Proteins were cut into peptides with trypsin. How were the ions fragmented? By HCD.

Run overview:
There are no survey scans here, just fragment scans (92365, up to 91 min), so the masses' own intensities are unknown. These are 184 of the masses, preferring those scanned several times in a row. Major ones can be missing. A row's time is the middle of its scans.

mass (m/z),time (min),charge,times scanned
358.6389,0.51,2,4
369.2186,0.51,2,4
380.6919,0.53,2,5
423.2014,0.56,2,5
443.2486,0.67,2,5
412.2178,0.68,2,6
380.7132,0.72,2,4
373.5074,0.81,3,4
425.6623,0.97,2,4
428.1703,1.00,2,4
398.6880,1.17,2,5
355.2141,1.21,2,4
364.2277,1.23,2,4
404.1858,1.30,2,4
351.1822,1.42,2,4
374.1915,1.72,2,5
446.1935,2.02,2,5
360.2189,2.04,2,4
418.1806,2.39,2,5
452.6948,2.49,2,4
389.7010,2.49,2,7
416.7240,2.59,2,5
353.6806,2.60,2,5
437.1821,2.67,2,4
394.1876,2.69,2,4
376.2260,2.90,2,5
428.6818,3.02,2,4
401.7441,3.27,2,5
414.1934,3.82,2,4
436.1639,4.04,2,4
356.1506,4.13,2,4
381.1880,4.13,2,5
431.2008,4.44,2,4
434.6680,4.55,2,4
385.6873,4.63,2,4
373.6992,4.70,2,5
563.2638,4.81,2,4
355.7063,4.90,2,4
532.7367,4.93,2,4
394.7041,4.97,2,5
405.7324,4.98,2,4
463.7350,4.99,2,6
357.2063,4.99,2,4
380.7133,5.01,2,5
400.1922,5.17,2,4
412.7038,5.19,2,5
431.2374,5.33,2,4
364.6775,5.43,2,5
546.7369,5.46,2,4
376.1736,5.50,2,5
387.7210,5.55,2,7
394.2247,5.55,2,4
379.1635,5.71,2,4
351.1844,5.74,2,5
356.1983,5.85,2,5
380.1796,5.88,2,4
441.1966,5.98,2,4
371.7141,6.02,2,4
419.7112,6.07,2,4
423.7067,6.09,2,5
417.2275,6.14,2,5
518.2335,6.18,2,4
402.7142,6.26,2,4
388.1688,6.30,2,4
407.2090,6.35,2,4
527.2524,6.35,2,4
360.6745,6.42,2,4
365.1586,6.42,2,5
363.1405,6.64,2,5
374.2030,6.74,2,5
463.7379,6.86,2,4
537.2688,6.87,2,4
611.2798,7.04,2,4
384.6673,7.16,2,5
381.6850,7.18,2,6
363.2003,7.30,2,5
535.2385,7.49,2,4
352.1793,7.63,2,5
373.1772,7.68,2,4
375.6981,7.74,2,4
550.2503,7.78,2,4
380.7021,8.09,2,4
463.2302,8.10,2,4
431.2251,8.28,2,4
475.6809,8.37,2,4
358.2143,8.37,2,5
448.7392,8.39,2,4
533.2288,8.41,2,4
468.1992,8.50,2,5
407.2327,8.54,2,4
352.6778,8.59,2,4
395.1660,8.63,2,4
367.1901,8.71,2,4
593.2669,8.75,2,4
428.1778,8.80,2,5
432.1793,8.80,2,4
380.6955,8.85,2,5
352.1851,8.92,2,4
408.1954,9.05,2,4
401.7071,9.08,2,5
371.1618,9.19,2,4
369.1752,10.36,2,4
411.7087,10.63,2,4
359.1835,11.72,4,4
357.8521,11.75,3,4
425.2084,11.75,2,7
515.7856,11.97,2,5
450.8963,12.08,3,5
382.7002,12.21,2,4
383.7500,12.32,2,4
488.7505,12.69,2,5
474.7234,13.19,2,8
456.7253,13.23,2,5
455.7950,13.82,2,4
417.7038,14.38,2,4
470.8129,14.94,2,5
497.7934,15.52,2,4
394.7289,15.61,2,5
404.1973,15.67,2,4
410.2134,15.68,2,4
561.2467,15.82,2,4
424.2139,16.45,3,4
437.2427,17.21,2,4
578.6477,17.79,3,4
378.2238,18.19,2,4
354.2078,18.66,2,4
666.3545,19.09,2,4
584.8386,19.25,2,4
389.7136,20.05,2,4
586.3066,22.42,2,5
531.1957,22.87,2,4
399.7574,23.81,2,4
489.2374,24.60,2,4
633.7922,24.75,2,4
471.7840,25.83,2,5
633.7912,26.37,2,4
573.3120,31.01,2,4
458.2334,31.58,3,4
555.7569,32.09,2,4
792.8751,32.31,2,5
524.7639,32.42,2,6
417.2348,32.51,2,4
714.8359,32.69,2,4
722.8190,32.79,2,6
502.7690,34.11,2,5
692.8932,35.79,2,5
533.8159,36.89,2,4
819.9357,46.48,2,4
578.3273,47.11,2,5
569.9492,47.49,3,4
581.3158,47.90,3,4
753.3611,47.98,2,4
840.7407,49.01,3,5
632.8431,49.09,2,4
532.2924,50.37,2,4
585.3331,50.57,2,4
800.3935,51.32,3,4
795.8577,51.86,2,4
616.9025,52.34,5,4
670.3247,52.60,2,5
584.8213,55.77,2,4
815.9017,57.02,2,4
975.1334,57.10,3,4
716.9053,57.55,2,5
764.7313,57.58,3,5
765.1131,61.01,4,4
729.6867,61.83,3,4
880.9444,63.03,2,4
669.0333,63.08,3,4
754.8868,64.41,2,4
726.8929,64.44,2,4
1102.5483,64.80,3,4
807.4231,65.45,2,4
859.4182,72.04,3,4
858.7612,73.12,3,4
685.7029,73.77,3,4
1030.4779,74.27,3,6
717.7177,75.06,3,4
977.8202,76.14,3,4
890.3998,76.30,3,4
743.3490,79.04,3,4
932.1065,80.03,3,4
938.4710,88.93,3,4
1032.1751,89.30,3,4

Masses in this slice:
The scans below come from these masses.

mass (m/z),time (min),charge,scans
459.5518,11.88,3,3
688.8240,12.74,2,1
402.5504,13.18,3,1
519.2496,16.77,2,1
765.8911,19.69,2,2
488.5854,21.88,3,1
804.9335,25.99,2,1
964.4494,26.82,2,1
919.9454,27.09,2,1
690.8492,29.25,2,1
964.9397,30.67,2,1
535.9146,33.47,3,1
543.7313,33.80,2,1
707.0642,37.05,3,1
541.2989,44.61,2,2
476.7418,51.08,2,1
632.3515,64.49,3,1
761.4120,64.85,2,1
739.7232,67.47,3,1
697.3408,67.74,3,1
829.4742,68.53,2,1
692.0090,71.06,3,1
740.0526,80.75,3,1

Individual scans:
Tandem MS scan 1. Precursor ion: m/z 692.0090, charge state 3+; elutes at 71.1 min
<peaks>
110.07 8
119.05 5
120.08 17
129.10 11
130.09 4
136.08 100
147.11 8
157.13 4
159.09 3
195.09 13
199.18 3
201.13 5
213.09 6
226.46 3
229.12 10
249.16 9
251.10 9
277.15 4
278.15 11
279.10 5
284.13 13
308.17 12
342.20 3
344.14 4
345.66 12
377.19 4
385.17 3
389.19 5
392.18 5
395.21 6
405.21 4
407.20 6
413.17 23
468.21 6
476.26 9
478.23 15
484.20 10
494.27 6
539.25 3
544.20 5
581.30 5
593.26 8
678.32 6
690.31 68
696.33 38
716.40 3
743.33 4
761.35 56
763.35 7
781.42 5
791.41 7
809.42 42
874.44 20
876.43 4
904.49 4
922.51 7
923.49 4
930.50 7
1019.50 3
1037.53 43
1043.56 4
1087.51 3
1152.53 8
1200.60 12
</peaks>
Call: GHLSVSDLLDYIAPDAEMK (prob. 99%)
Ions assigned:
  110.07 Imm-H
  129.10 y1-H2O
  130.09 y1-NH3
  136.08 Imm-Y
  147.11 y1
  195.09 b2
  201.13 int LS
  213.09 int PD
  229.12 int DL
  249.16 int YI-CO
  251.10 int DY-CO
  277.15 int YI
  278.15 y2
  279.10 int DY
  284.13 int APD
  308.17 b3
  342.20 int DLL
  345.66 y6 2+
  377.19 b4-H2O
  389.19 y3-H2O
  392.18 int LDY
  395.21 b4
  405.21 b8 2+
  407.20 y3
  413.17 int PDAE
  476.26 b5-H2O
  478.23 y4
  494.27 b5
  581.30 b6
  593.26 y5
  678.32 b7-H2O
  690.31 y6
  696.33 b7
  743.33 y7-H2O
  761.35 y7
  781.42 a8
  791.41 b8-H2O
  809.42 b8
  874.44 y8
  904.49 b9-H2O
  922.51 b9
  1037.53 b10
  1152.53 y10
  1200.60 b11

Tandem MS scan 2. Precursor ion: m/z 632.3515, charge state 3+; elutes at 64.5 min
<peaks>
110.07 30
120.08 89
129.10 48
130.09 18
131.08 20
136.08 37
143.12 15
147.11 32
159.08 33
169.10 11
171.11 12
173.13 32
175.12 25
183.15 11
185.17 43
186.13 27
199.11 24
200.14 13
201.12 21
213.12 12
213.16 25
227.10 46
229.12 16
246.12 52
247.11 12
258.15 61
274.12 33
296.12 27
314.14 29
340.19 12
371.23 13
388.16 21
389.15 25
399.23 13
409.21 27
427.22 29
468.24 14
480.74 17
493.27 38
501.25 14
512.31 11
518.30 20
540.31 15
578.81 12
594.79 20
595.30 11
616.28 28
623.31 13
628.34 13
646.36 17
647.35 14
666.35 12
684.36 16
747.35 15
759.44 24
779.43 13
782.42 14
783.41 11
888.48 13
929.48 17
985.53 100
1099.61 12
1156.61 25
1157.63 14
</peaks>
Call: SAVLPESIIPELQTAAQK (prob. 99%)
Ions assigned:
  129.10 y1-H2O
  130.09 y1-NH3
  131.08 a2
  147.11 y1
  159.08 b2
  258.15 b3
  296.12 int PES-H2O
  314.14 int PES
  340.19 int LPE
  371.23 b4
  427.22 int LPES
  493.27 y9 2+
  518.30 y5
  628.34 y6-H2O
  646.36 y6
  666.35 b7-H2O
  684.36 b7
  759.44 y7
  779.43 b8-H2O
  888.48 y8
  985.53 y9

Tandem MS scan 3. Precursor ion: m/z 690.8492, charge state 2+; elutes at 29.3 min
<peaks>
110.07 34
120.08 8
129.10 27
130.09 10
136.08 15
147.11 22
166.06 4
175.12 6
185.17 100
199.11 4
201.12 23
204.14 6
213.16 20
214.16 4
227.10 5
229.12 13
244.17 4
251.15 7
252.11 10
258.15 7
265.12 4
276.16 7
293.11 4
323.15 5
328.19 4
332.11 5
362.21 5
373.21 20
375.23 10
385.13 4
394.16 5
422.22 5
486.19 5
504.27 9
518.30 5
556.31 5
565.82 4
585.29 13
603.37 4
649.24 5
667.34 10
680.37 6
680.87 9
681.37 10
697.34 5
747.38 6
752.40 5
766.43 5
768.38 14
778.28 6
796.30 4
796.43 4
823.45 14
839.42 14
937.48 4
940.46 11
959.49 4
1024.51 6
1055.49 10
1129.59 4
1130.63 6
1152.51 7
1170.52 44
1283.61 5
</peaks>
Call: HNAVFQVPDPEK (prob. 99%)
Ions assigned:
  110.07 Imm-H
  120.08 Imm-F
  129.10 y1-H2O
  130.09 y1-NH3
  147.11 y1
  252.11 b2
  258.15 y2-H2O
  276.16 y2
  323.15 b3
  373.21 y3
  422.22 b4
  585.29 y5
  697.34 b6
  959.49 y8
  1129.59 y10

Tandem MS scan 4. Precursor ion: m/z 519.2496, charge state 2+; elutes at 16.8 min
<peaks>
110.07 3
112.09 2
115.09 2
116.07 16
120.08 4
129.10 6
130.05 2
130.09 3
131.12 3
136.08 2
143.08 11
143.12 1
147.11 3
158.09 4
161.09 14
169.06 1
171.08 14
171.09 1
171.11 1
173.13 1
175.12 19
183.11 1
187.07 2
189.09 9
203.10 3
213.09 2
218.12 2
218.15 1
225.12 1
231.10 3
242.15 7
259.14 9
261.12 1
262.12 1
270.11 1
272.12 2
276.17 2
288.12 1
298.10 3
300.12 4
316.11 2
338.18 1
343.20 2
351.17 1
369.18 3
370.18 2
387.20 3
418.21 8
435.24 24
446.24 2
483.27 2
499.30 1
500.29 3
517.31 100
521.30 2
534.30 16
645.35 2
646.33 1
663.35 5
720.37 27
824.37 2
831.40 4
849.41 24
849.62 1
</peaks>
Call: STEGEVPYR (prob. 99%)
Ions assigned:
  112.09 Imm-R-NH3
  136.08 Imm-Y
  158.09 y1-NH3
  161.09 a2
  169.06 int EG-H2O
  171.08 b2-H2O
  175.12 y1
  187.07 int EG
  189.09 b2
  203.10 int TE-CO
  213.09 int TE-H2O
  231.10 int TE
  259.14 y4-NH3 2+
  261.12 int PY
  270.11 int TEG-H2O
  288.12 int TEG
  298.10 int EGE-H2O
  300.12 b3-H2O
  316.11 int EGE
  338.18 y2
  418.21 y3-NH3
  435.24 y3
  534.30 y4
  646.33 y5-NH3
  663.35 y5
  720.37 y6
  831.40 y7-H2O
  849.41 y7

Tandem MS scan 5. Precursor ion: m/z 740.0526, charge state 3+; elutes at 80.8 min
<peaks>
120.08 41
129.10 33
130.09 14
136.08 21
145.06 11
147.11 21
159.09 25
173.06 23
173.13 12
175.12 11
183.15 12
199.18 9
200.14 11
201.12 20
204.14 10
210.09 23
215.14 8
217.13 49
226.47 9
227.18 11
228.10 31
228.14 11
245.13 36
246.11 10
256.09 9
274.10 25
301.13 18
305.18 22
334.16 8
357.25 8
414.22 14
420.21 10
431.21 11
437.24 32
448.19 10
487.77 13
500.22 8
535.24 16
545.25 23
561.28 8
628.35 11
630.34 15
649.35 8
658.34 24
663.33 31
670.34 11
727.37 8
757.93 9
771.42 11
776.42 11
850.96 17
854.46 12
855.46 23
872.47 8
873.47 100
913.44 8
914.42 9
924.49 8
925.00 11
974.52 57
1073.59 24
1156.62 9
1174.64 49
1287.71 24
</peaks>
Call: N(+0.98)GTPFWNLLTVTPIKDDTGK (prob. 98%)
Ions assigned:
  120.08 Imm-F
  129.10 y1-H2O
  130.09 y1-NH3
  145.06 a2
  147.11 y1
  159.09 Imm-W
  173.06 b2
  173.13 int TV-CO
  199.18 int LL-CO
  200.14 int NL-CO
  201.12 int TV
  204.14 y2
  215.14 int LT
  217.13 int PF-CO
  227.18 int LL
  228.14 int NL
  245.13 int PF
  246.11 a3
  256.09 b3-H2O
  274.10 b3
  301.13 int WN
  305.18 y3
  334.16 int FW
  414.22 int WNL
  420.21 y4
  431.21 int PFW
  437.24 y8 2+
  487.77 y9 2+
  500.22 b5-H2O
  535.24 y5
  545.25 int PFWN
  561.28 int FWNL
  658.34 int PFWNL
  663.33 y6
  670.34 int PIKDDT
  757.93 y14 2+
  771.42 int PFWNLL
  776.42 y7
  850.96 y15 2+
  855.46 y8-H2O
  873.47 y8
  913.44 b8-H2O
  924.49 y16 2+
  925.00 y16 2+ M+1
  974.52 y9
  1073.59 y10
  1156.62 y11-H2O
  1174.64 y11
  1287.71 y12

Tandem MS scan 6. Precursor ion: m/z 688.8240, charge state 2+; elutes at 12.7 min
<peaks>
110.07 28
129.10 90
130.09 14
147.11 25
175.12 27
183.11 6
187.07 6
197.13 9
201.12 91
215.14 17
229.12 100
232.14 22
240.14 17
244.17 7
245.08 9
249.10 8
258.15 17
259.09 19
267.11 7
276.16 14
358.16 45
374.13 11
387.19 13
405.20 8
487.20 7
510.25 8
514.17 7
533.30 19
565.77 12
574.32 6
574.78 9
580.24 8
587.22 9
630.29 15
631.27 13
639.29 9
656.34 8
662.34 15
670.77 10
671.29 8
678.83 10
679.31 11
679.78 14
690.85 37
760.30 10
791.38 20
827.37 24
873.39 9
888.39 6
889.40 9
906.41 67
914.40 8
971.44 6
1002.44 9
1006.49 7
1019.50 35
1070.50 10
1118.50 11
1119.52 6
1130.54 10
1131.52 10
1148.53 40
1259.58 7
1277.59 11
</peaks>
Call: VEEIDEEKEEK (prob. 99%)
Ions assigned:
  129.10 y1-H2O
  130.09 y1-NH3
  147.11 y1
  201.12 a2
  229.12 b2
  245.08 int DE
  258.15 y2-H2O
  259.09 int EE
  276.16 y2
  358.16 b3
  387.19 y3-H2O
  405.20 y3
  487.20 int EEID
  510.25 y8 2+
  533.30 y4
  565.77 y9-H2O 2+
  630.29 y10-H2O 2+
  639.29 y10 2+
  662.34 y5
  791.38 y6
  888.39 y7-H2O
  906.41 y7
  1019.50 y8
  1131.52 y9-NH3
  1148.53 y9
  1259.58 y10-H2O

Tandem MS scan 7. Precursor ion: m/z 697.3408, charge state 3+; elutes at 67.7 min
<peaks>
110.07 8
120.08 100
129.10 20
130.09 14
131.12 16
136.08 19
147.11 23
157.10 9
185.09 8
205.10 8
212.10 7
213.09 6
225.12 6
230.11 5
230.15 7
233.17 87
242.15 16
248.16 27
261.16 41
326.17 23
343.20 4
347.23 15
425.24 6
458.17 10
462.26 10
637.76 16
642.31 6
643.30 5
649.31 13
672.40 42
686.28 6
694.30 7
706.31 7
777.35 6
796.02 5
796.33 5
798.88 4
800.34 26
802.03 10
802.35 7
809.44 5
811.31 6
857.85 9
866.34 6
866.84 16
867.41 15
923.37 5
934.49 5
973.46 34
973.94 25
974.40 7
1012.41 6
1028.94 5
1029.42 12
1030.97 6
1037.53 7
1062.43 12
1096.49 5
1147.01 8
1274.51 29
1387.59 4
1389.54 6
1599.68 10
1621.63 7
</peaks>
Against scan 1, this peptide measures about 16.00 Da heavier. Shared peaks include scan 1's b10 and y1. Shifted by that mass: that scan's y6 to 706.31, y7 to 777.35.
Call: GHLSVSDLLDYIAPDAEM(+15.99)K (prob. 90%)
Ions assigned:
  110.07 Imm-H
  129.10 y1-H2O
  130.09 y1-NH3
  136.08 Imm-Y
  147.11 y1
  230.15 y2-CH4SO
  642.31 y6-CH4SO
  706.31 y6
  777.35 y7
  1037.53 b10

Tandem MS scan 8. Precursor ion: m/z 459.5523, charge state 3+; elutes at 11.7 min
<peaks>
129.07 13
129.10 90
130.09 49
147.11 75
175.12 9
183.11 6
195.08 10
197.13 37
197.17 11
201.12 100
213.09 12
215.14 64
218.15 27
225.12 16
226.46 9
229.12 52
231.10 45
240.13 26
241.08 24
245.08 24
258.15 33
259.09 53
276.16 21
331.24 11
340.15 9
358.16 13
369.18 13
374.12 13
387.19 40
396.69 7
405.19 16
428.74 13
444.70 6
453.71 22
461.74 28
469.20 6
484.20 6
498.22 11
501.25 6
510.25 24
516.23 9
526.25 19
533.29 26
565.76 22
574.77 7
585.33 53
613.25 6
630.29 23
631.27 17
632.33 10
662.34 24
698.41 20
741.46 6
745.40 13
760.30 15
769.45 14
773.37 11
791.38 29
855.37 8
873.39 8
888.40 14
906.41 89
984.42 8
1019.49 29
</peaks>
Same neutral mass as scan 6, at another charge. Recurring here: that scan's y1, y2, y4, y5, y6, y7, y8 and y8 2+.
Call: VEEIDEEKEEK (prob. 99%)
Ions assigned:
  129.10 y1-H2O
  130.09 y1-NH3
  147.11 y1
  201.12 a2
  229.12 b2
  231.10 int EE-CO
  241.08 int EE-H2O
  245.08 int DE
  258.15 y2-H2O
  259.09 int EE
  276.16 y2
  340.15 b3-H2O
  358.16 b3
  374.12 int DEE
  387.19 y3-H2O
  444.70 y7-H2O 2+
  453.71 y7 2+
  501.25 y8-H2O 2+
  510.25 y8 2+
  516.23 int EEKE
  533.29 y4
  565.76 y9-H2O 2+
  574.77 y9 2+
  630.29 y10-H2O 2+
  662.34 y5
  773.37 y6-H2O
  791.38 y6
  888.40 y7-H2O
  906.41 y7
  1019.49 y8

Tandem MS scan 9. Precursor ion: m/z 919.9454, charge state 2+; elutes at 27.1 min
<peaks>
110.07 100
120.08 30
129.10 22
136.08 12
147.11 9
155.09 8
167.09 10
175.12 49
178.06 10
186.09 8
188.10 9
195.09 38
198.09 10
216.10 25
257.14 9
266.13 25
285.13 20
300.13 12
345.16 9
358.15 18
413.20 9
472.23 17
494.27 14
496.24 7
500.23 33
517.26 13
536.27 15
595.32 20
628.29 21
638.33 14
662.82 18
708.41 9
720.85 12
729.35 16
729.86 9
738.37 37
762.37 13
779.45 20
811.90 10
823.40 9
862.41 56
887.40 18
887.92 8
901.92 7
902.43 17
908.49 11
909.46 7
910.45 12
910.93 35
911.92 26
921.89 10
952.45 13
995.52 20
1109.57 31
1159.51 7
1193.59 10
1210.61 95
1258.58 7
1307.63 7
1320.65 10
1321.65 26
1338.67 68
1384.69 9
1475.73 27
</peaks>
Call: NTFHQTNSEAITGYVR picked at isotope +1 (prob. 99%)
Ions assigned:
  110.07 Imm-H
  120.08 Imm-F
  136.08 Imm-Y
  175.12 y1
  188.10 a2
  198.09 b2-H2O
  216.10 b2
  266.13 int HQ
  285.13 int FH
  345.16 b3-H2O
  472.23 a4
  494.27 y4
  500.23 b4
  595.32 y5
  628.29 b5
  708.41 y6
  729.86 y13-NH3 2+
  738.37 y13 2+
  779.45 y7
  811.90 y14 2+
  908.49 y8
  910.45 p-H2O 2+
  910.93 p-NH3 2+
  995.52 y9
  1109.57 y10
  1193.59 y11-NH3
  1210.61 y11
  1320.65 y12-H2O
  1321.65 y12-NH3
  1338.67 y12
  1475.73 y13

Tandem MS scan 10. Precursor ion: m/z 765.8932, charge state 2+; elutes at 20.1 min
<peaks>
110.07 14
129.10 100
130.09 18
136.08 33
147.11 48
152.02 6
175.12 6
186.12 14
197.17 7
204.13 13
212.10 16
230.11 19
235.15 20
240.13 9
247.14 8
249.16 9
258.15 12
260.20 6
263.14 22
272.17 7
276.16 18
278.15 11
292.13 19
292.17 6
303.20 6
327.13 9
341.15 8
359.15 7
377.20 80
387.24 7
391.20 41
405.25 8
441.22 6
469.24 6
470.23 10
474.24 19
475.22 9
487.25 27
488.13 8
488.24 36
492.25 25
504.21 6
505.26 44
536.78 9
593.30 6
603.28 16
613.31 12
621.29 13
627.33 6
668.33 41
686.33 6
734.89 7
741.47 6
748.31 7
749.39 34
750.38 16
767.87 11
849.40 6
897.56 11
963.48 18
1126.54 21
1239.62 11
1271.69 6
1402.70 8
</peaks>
Call: KYIYGGHVATYMK (prob. 99%)
Ions assigned:
  110.07 Imm-H
  129.10 y1-H2O
  130.09 y1-NH3
  136.08 Imm-Y
  147.11 y1
  278.15 y2
  292.17 b2
  387.24 b3-H2O
  391.20 int IYGG
  405.25 b3
  441.22 y3
  536.78 b10-H2O 2+
  613.31 y5
  963.48 y9
  1126.54 y10
  1239.62 y11
  1402.70 y12

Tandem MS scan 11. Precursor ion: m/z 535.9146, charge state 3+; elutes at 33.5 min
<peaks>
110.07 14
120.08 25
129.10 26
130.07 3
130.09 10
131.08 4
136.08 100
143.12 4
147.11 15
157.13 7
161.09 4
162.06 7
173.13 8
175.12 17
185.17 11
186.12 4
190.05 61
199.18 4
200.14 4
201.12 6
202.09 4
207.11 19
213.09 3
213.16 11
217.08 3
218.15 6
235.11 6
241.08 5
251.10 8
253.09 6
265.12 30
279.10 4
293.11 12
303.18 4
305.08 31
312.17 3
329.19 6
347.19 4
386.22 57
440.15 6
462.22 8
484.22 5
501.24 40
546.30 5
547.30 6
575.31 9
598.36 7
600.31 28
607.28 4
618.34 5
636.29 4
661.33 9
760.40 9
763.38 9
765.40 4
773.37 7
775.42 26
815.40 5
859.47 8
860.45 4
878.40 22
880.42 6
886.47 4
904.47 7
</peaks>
Call: SFEPDSAVHFGEQR (prob. 90%)
Ions assigned:
  110.07 Imm-H
  120.08 Imm-F
  175.12 y1
  207.11 a2
  235.11 b2
  303.18 y2
  773.37 y6

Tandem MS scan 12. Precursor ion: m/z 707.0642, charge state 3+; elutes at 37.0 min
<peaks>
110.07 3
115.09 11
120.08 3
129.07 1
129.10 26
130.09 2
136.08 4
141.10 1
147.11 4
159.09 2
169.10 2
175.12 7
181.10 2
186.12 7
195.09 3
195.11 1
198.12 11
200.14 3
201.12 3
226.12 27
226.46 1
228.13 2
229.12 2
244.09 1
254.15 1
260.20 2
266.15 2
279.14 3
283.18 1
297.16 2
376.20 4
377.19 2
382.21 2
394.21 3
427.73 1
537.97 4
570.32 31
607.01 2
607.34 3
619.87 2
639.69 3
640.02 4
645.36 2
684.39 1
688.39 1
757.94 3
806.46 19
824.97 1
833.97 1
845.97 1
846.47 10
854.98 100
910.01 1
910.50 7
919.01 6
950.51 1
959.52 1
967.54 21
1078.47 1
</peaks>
Call: GKPQPPFEQVRPALSALQR (prob. 90%)
Ions assigned:
  120.08 Imm-F
  169.10 b2-NH3
  175.12 y1
  186.12 b2
  195.11 int PP
  198.12 int PQ-CO
  200.14 int QV-CO
  201.12 int LS
  226.12 int PQ
  228.13 int QV
  266.15 b3-NH3
  283.18 b3
  394.21 b4-NH3
  619.87 y11 2+
  645.36 y17 3+
  684.39 y12 2+
  757.94 y13 2+
  806.46 y14 2+
  845.97 y15-H2O 2+
  846.47 y15-NH3 2+
  854.98 y15 2+
  910.01 y16-H2O 2+
  910.50 y16-NH3 2+
  919.01 y16 2+
  967.54 y17 2+

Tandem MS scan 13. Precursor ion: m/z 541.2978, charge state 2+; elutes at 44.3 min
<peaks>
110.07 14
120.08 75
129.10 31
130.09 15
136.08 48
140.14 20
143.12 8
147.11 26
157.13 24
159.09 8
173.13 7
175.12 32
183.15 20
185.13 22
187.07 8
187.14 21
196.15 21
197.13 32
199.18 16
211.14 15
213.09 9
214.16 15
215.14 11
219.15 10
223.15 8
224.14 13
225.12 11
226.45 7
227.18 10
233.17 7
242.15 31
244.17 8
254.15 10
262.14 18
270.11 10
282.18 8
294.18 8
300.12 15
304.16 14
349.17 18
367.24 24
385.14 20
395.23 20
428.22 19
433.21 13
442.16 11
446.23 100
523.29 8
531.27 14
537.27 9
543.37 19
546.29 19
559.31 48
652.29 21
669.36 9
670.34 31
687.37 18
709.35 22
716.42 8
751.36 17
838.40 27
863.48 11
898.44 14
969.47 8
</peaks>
Call: (-17.03)-QGLLQLPSDK (prob. 99%)
Ions assigned:
  129.10 y1-H2O
  130.09 y1-NH3
  147.11 y1
  254.15 a3
  262.14 y2
  300.12 int PSD
  349.17 y3
  367.24 a4
  395.23 b4
  428.22 y4-H2O
  446.23 y4
  523.29 b5
  559.31 y5
  669.36 y6-H2O
  670.34 y6-NH3
  687.37 y6
Likely also present: LAFVDNEFK, 2+, precursor 541.78. Ions: b2 185.13, y2 294.18, y4 537.27, b5 546.29, y5 652.29, y6 751.36, y7 898.44, y8 969.47

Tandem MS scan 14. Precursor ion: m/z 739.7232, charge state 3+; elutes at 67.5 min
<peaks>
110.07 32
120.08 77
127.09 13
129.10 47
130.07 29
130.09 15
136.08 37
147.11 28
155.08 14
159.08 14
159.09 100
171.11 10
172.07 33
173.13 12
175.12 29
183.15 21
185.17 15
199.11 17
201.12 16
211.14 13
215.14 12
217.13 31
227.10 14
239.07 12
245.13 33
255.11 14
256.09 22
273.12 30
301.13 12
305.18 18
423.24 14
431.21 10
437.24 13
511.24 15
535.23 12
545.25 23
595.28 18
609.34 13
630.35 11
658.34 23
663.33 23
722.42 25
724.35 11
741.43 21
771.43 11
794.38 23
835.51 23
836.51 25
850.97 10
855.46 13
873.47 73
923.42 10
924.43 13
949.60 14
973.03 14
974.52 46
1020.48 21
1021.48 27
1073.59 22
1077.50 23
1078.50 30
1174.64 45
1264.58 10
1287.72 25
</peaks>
Relative to scan 5, the neutral mass is about 0.99 Da lighter. Recurring here: scan 5's y6, y8, y8 2+, y9, y10, y11, y12 and y15 2+. Shifted by that mass: scan 5's b2 to 172.07, b3 to 273.12.
Call: NGTPFWNLLTVTPIKDDTGK (prob. 99%)
Ions assigned:
  120.08 Imm-F
  129.10 y1-H2O
  130.09 y1-NH3
  147.11 y1
  159.08 int GT
  159.09 Imm-W
  171.11 int TP-CO
  172.07 b2
  173.13 int TV-CO
  183.15 int PI-CO
  199.11 int TP
  201.12 int TV
  211.14 int PI
  215.14 int LT
  217.13 int PF-CO
  245.13 int PF
  255.11 b3-H2O
  256.09 b3-NH3
  273.12 b3
  301.13 int WN
  305.18 y3
  431.21 int PFW
  437.24 y8 2+
  535.23 y5
  545.25 int PFWN
  658.34 int PFWNL
  663.33 y6
  771.43 int PFWNLL
  850.97 y15 2+
  855.46 y8-H2O
  873.47 y8
  973.03 y17 2+
  974.52 y9
  1073.59 y10
  1174.64 y11
  1287.72 y12

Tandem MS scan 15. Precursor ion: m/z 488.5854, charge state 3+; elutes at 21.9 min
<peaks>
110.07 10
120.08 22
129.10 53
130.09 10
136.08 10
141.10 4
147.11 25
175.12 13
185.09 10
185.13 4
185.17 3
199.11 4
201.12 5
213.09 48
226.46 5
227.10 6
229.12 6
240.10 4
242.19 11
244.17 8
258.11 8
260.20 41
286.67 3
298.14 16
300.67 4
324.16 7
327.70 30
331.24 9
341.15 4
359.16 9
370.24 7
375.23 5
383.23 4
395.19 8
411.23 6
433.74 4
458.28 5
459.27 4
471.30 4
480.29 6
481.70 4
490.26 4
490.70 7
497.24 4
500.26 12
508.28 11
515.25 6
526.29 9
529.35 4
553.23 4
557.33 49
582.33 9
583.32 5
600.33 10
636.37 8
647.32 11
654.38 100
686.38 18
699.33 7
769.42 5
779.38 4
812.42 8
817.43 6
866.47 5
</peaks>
Call: RITSVEMFSTHR (prob. 99%)
Ions assigned:
  110.07 Imm-H
  120.08 Imm-F
  175.12 y1
  458.28 b4
  500.26 y4
  529.35 a5
  557.33 b5
  647.32 y5
  686.38 b6
  817.43 b7
Likely also present: LKQETPDPPEALK, 3+, precursor 489.27. Ions: y1 147.11, b2 242.19, y2 260.20, y3 331.24, b3 370.24, b5 600.33, y6 654.38, y7 769.42, b7 812.42, y8 866.47

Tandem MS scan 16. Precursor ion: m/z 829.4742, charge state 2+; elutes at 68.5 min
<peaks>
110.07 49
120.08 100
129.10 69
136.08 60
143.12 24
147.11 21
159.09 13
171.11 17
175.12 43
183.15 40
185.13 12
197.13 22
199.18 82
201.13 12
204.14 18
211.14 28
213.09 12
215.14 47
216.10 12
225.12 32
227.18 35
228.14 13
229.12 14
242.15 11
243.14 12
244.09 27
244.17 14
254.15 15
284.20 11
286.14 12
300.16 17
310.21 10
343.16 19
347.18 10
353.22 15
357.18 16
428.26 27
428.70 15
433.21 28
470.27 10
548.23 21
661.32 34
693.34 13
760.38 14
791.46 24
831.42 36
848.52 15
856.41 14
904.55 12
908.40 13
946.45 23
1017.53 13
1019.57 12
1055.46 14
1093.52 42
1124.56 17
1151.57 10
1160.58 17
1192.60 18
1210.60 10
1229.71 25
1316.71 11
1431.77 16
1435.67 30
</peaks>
Call: ILDSPLDITTSTIIR (prob. 90%)
Ions assigned:
  175.12 y1
  199.18 a2
  227.18 b2
  791.46 y7
  904.55 y8
  1019.57 y9
  1229.71 y11
  1431.77 y13

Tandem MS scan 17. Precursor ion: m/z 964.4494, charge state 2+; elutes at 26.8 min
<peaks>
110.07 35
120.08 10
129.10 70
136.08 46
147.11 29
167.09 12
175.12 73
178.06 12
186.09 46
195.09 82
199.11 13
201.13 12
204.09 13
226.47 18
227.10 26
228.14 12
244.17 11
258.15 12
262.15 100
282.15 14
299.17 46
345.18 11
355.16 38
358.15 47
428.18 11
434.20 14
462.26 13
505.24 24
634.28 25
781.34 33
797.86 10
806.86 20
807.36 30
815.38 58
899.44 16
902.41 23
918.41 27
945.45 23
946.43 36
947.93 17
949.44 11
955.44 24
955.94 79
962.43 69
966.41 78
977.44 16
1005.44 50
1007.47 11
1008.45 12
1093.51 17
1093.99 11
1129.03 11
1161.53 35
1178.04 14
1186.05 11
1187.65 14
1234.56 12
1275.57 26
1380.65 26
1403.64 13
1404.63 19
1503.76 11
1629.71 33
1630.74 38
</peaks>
Call: QGLPEQNGVSHFEAGDSR (prob. 99%)
Ions assigned:
  110.07 Imm-H
  120.08 Imm-F
  175.12 y1
  186.09 b2
  199.11 int PE-CO
  227.10 int PE
  262.15 y2
  282.15 b3-NH3
  299.17 b3
  355.16 int PEQ
  434.20 y4
  505.24 y5
  634.28 y6
  781.34 y7
  806.86 y15-NH3 2+
  807.36 b8-NH3
  815.38 y15 2+
  918.41 y8
  955.44 p-H2O 2+
  955.94 p-NH3 2+
  1005.44 y9
  1161.53 y11
  1275.57 y12
  1403.64 y13
  1629.71 y15

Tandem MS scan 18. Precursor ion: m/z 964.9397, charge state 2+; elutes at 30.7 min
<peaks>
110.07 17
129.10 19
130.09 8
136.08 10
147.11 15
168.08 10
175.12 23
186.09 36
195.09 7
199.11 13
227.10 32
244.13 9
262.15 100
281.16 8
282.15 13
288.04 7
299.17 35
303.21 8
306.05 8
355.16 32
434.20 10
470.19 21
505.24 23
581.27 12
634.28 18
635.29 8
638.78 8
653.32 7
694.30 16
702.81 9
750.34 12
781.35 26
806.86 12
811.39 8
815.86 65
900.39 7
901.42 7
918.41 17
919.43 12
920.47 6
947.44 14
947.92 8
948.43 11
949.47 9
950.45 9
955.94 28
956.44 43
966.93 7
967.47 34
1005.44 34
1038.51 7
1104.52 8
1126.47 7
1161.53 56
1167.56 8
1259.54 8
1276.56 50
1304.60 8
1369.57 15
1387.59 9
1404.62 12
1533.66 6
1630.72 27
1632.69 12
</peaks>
Against scan 17, the neutral mass is about 0.98 Da heavier. Shared peaks include scan 17's y2, y4, y5, y6, y7, y8, y9 and y11. Shifted by that mass, divided by the ion's charge: scan 17's y12 to 1276.56, y13 to 1404.62, y15 to 1630.72, y15 2+ to 815.86.
Call: QGLPEQN(+0.98)GVSHFEAGDSR (prob. 99%)
Ions assigned:
  110.07 Imm-H
  168.08 b2-H2O
  175.12 y1
  186.09 b2
  199.11 int PE-CO
  227.10 int PE
  244.13 int GVS
  262.15 y2
  281.16 b3-H2O
  282.15 b3-NH3
  299.17 b3
  355.16 int PEQ
  434.20 y4
  470.19 int PEQN(+0.98)
  505.24 y5
  581.27 y11 2+
  634.28 y6
  638.78 y12 2+
  653.32 b6
  694.30 y13-NH3 2+
  702.81 y13 2+
  750.34 b7-H2O
  781.35 y7
  806.86 y15-H2O 2+
  815.86 y15 2+
  900.39 y8-H2O
  918.41 y8
  955.94 p-H2O 2+
  956.44 p-NH3 2+
  1005.44 y9
  1104.52 y10
  1161.53 y11
  1259.54 y12-NH3
  1276.56 y12
  1387.59 y13-NH3
  1404.62 y13
  1533.66 y14
  1630.72 y15

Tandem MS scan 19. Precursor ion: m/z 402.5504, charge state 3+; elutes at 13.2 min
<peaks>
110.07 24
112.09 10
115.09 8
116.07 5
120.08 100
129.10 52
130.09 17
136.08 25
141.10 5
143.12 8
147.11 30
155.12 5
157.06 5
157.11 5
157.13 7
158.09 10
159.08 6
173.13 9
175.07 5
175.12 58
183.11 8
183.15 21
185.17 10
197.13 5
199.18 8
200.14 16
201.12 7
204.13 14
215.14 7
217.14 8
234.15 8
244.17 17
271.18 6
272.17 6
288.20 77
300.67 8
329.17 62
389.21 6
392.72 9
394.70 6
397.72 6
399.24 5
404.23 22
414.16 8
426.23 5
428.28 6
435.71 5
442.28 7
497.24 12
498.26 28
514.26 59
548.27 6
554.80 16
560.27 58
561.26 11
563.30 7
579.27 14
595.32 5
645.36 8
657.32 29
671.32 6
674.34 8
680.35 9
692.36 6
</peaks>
Call: PLGSGPPGDRPR (prob. 99%)
Ions assigned:
  112.09 Imm-R-NH3
  157.11 y1-H2O
  158.09 y1-NH3
  175.12 y1
  183.15 a2
  272.17 y2
  389.21 y7-NH3 2+
  397.72 y7 2+
  426.23 y8 2+
  428.28 y3
  498.26 y10 2+
  554.80 y11 2+
  680.35 y6-NH3

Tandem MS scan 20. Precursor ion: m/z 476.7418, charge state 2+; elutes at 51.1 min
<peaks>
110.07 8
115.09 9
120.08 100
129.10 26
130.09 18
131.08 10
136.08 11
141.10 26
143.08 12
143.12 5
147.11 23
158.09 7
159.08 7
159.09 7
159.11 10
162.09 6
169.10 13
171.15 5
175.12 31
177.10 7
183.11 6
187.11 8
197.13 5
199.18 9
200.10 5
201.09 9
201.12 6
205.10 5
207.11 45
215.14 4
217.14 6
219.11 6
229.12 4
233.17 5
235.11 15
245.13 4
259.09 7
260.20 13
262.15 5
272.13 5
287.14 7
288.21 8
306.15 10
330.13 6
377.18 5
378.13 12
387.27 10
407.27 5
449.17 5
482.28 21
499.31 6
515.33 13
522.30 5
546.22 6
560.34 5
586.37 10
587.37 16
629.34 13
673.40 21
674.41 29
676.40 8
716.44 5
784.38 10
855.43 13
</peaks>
Call: PAFDDFLK (prob. 95%)
Ions assigned:
  120.08 Imm-F
  129.10 y1-H2O
  130.09 y1-NH3
  141.10 a2
  147.11 y1
  169.10 b2
  260.20 y2
  378.13 int FDD
  407.27 y3
  449.17 int AFDD
  546.22 b5
  855.43 y7

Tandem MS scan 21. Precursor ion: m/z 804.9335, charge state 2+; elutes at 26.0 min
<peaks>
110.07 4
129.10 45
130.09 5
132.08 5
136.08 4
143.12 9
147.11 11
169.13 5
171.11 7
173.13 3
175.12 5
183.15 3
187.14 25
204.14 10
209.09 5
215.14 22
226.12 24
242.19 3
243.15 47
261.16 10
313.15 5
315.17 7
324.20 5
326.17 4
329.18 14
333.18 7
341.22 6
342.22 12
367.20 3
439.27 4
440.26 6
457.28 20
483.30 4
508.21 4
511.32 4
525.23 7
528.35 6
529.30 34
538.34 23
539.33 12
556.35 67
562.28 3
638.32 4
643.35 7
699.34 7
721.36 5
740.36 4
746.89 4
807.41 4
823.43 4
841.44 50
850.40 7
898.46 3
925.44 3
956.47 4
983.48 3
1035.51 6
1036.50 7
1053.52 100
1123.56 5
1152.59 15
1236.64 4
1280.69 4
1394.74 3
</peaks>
Call: TLNKVPDPTNPVEGK (prob. 99%)
Ions assigned:
  129.10 y1-H2O
  130.09 y1-NH3
  147.11 y1
  187.14 a2
  204.14 y2
  215.14 b2
  243.15 int NK
  313.15 int PTN
  315.17 y3-H2O
  326.17 int PVE
  329.18 b3
  333.18 y3
  342.22 int NKV
  439.27 b4-H2O
  457.28 b4
  525.23 int PDPTN
  528.35 a5
  529.30 y5
  538.34 b5-H2O
  556.35 b5
  638.32 int PTNPVE
  643.35 y6
  823.43 y8-H2O
  841.44 y8
  956.47 y9
  1035.51 y10-H2O
  1036.50 y10-NH3
  1053.52 y10
  1152.59 y11
  1280.69 y12
  1394.74 y13

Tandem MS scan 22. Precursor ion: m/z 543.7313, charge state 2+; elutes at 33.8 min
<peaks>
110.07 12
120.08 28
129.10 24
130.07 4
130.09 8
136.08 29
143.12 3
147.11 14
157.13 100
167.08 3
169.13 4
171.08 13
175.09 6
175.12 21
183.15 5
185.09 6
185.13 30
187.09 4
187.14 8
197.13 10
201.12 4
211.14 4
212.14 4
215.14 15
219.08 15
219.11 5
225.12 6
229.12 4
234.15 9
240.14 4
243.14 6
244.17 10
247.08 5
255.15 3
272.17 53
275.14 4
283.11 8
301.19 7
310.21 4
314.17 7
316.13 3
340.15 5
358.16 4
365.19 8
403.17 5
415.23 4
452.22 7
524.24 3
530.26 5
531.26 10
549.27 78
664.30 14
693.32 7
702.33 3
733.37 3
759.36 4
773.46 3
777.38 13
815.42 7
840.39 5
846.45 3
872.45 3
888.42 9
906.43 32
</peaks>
Call: DMFYDGNPK (prob. 99%)
Ions assigned:
  120.08 Imm-F
  129.10 y1-H2O
  130.09 y1-NH3
  136.08 Imm-Y
  147.11 y1
  219.08 a2
  244.17 y2
  247.08 b2
  415.23 y4
  530.26 y5
  693.32 y6
  840.39 y7

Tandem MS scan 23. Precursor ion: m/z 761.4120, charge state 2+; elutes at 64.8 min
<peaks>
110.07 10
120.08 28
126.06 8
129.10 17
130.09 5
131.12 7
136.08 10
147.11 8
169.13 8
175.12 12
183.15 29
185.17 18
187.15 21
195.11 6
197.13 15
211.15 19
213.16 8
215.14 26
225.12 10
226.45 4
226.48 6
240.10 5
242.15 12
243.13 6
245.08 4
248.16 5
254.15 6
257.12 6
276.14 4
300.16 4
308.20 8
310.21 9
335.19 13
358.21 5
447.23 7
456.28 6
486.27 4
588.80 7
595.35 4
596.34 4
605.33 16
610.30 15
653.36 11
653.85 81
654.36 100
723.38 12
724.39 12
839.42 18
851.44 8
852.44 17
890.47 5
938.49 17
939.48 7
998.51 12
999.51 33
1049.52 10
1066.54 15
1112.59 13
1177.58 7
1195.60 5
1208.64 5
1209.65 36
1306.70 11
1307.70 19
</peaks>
Call: LTLQQVDEFLSTK (prob. 99%)
Ions assigned:
  120.08 Imm-F
  129.10 y1-H2O
  130.09 y1-NH3
  147.11 y1
  187.15 a2
  197.13 b2-H2O
  215.14 b2
  248.16 y2
  310.21 b3-H2O
  335.19 y3
  456.28 b4
  588.80 y10-H2O 2+
  595.35 y5
  654.36 y11 2+
  724.39 y6
  839.42 y7
  938.49 y8
  1049.52 y9-NH3
  1066.54 y9
  1177.58 y10-NH3
  1307.70 y11

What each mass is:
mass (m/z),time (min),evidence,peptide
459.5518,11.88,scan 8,VEEIDEEKEEK
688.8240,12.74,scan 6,VEEIDEEKEEK
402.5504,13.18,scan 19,PLGSGPPGDRPR
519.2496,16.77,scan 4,STEGEVPYR
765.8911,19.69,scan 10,KYIYGGHVATYMK
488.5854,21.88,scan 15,RITSVEMFSTHR
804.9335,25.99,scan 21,TLNKVPDPTNPVEGK
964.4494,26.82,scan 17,QGLPEQNGVSHFEAGDSR
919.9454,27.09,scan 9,NTFHQTNSEAITGYVR picked at isotope +1
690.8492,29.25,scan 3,HNAVFQVPDPEK
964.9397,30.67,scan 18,QGLPEQN(+0.98)GVSHFEAGDSR
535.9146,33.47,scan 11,SFEPDSAVHFGEQR
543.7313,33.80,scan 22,DMFYDGNPK
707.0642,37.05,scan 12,GKPQPPFEQVRPALSALQR
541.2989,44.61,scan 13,(-17.03)-QGLLQLPSDK
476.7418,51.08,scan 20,PAFDDFLK
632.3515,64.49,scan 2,SAVLPESIIPELQTAAQK
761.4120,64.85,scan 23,LTLQQVDEFLSTK
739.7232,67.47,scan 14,NGTPFWNLLTVTPIKDDTGK
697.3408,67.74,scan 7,GHLSVSDLLDYIAPDAEM(+15.99)K
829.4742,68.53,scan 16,ILDSPLDITTSTIIR
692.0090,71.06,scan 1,GHLSVSDLLDYIAPDAEMK
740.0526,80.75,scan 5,N(+0.98)GTPFWNLLTVTPIKDDTGK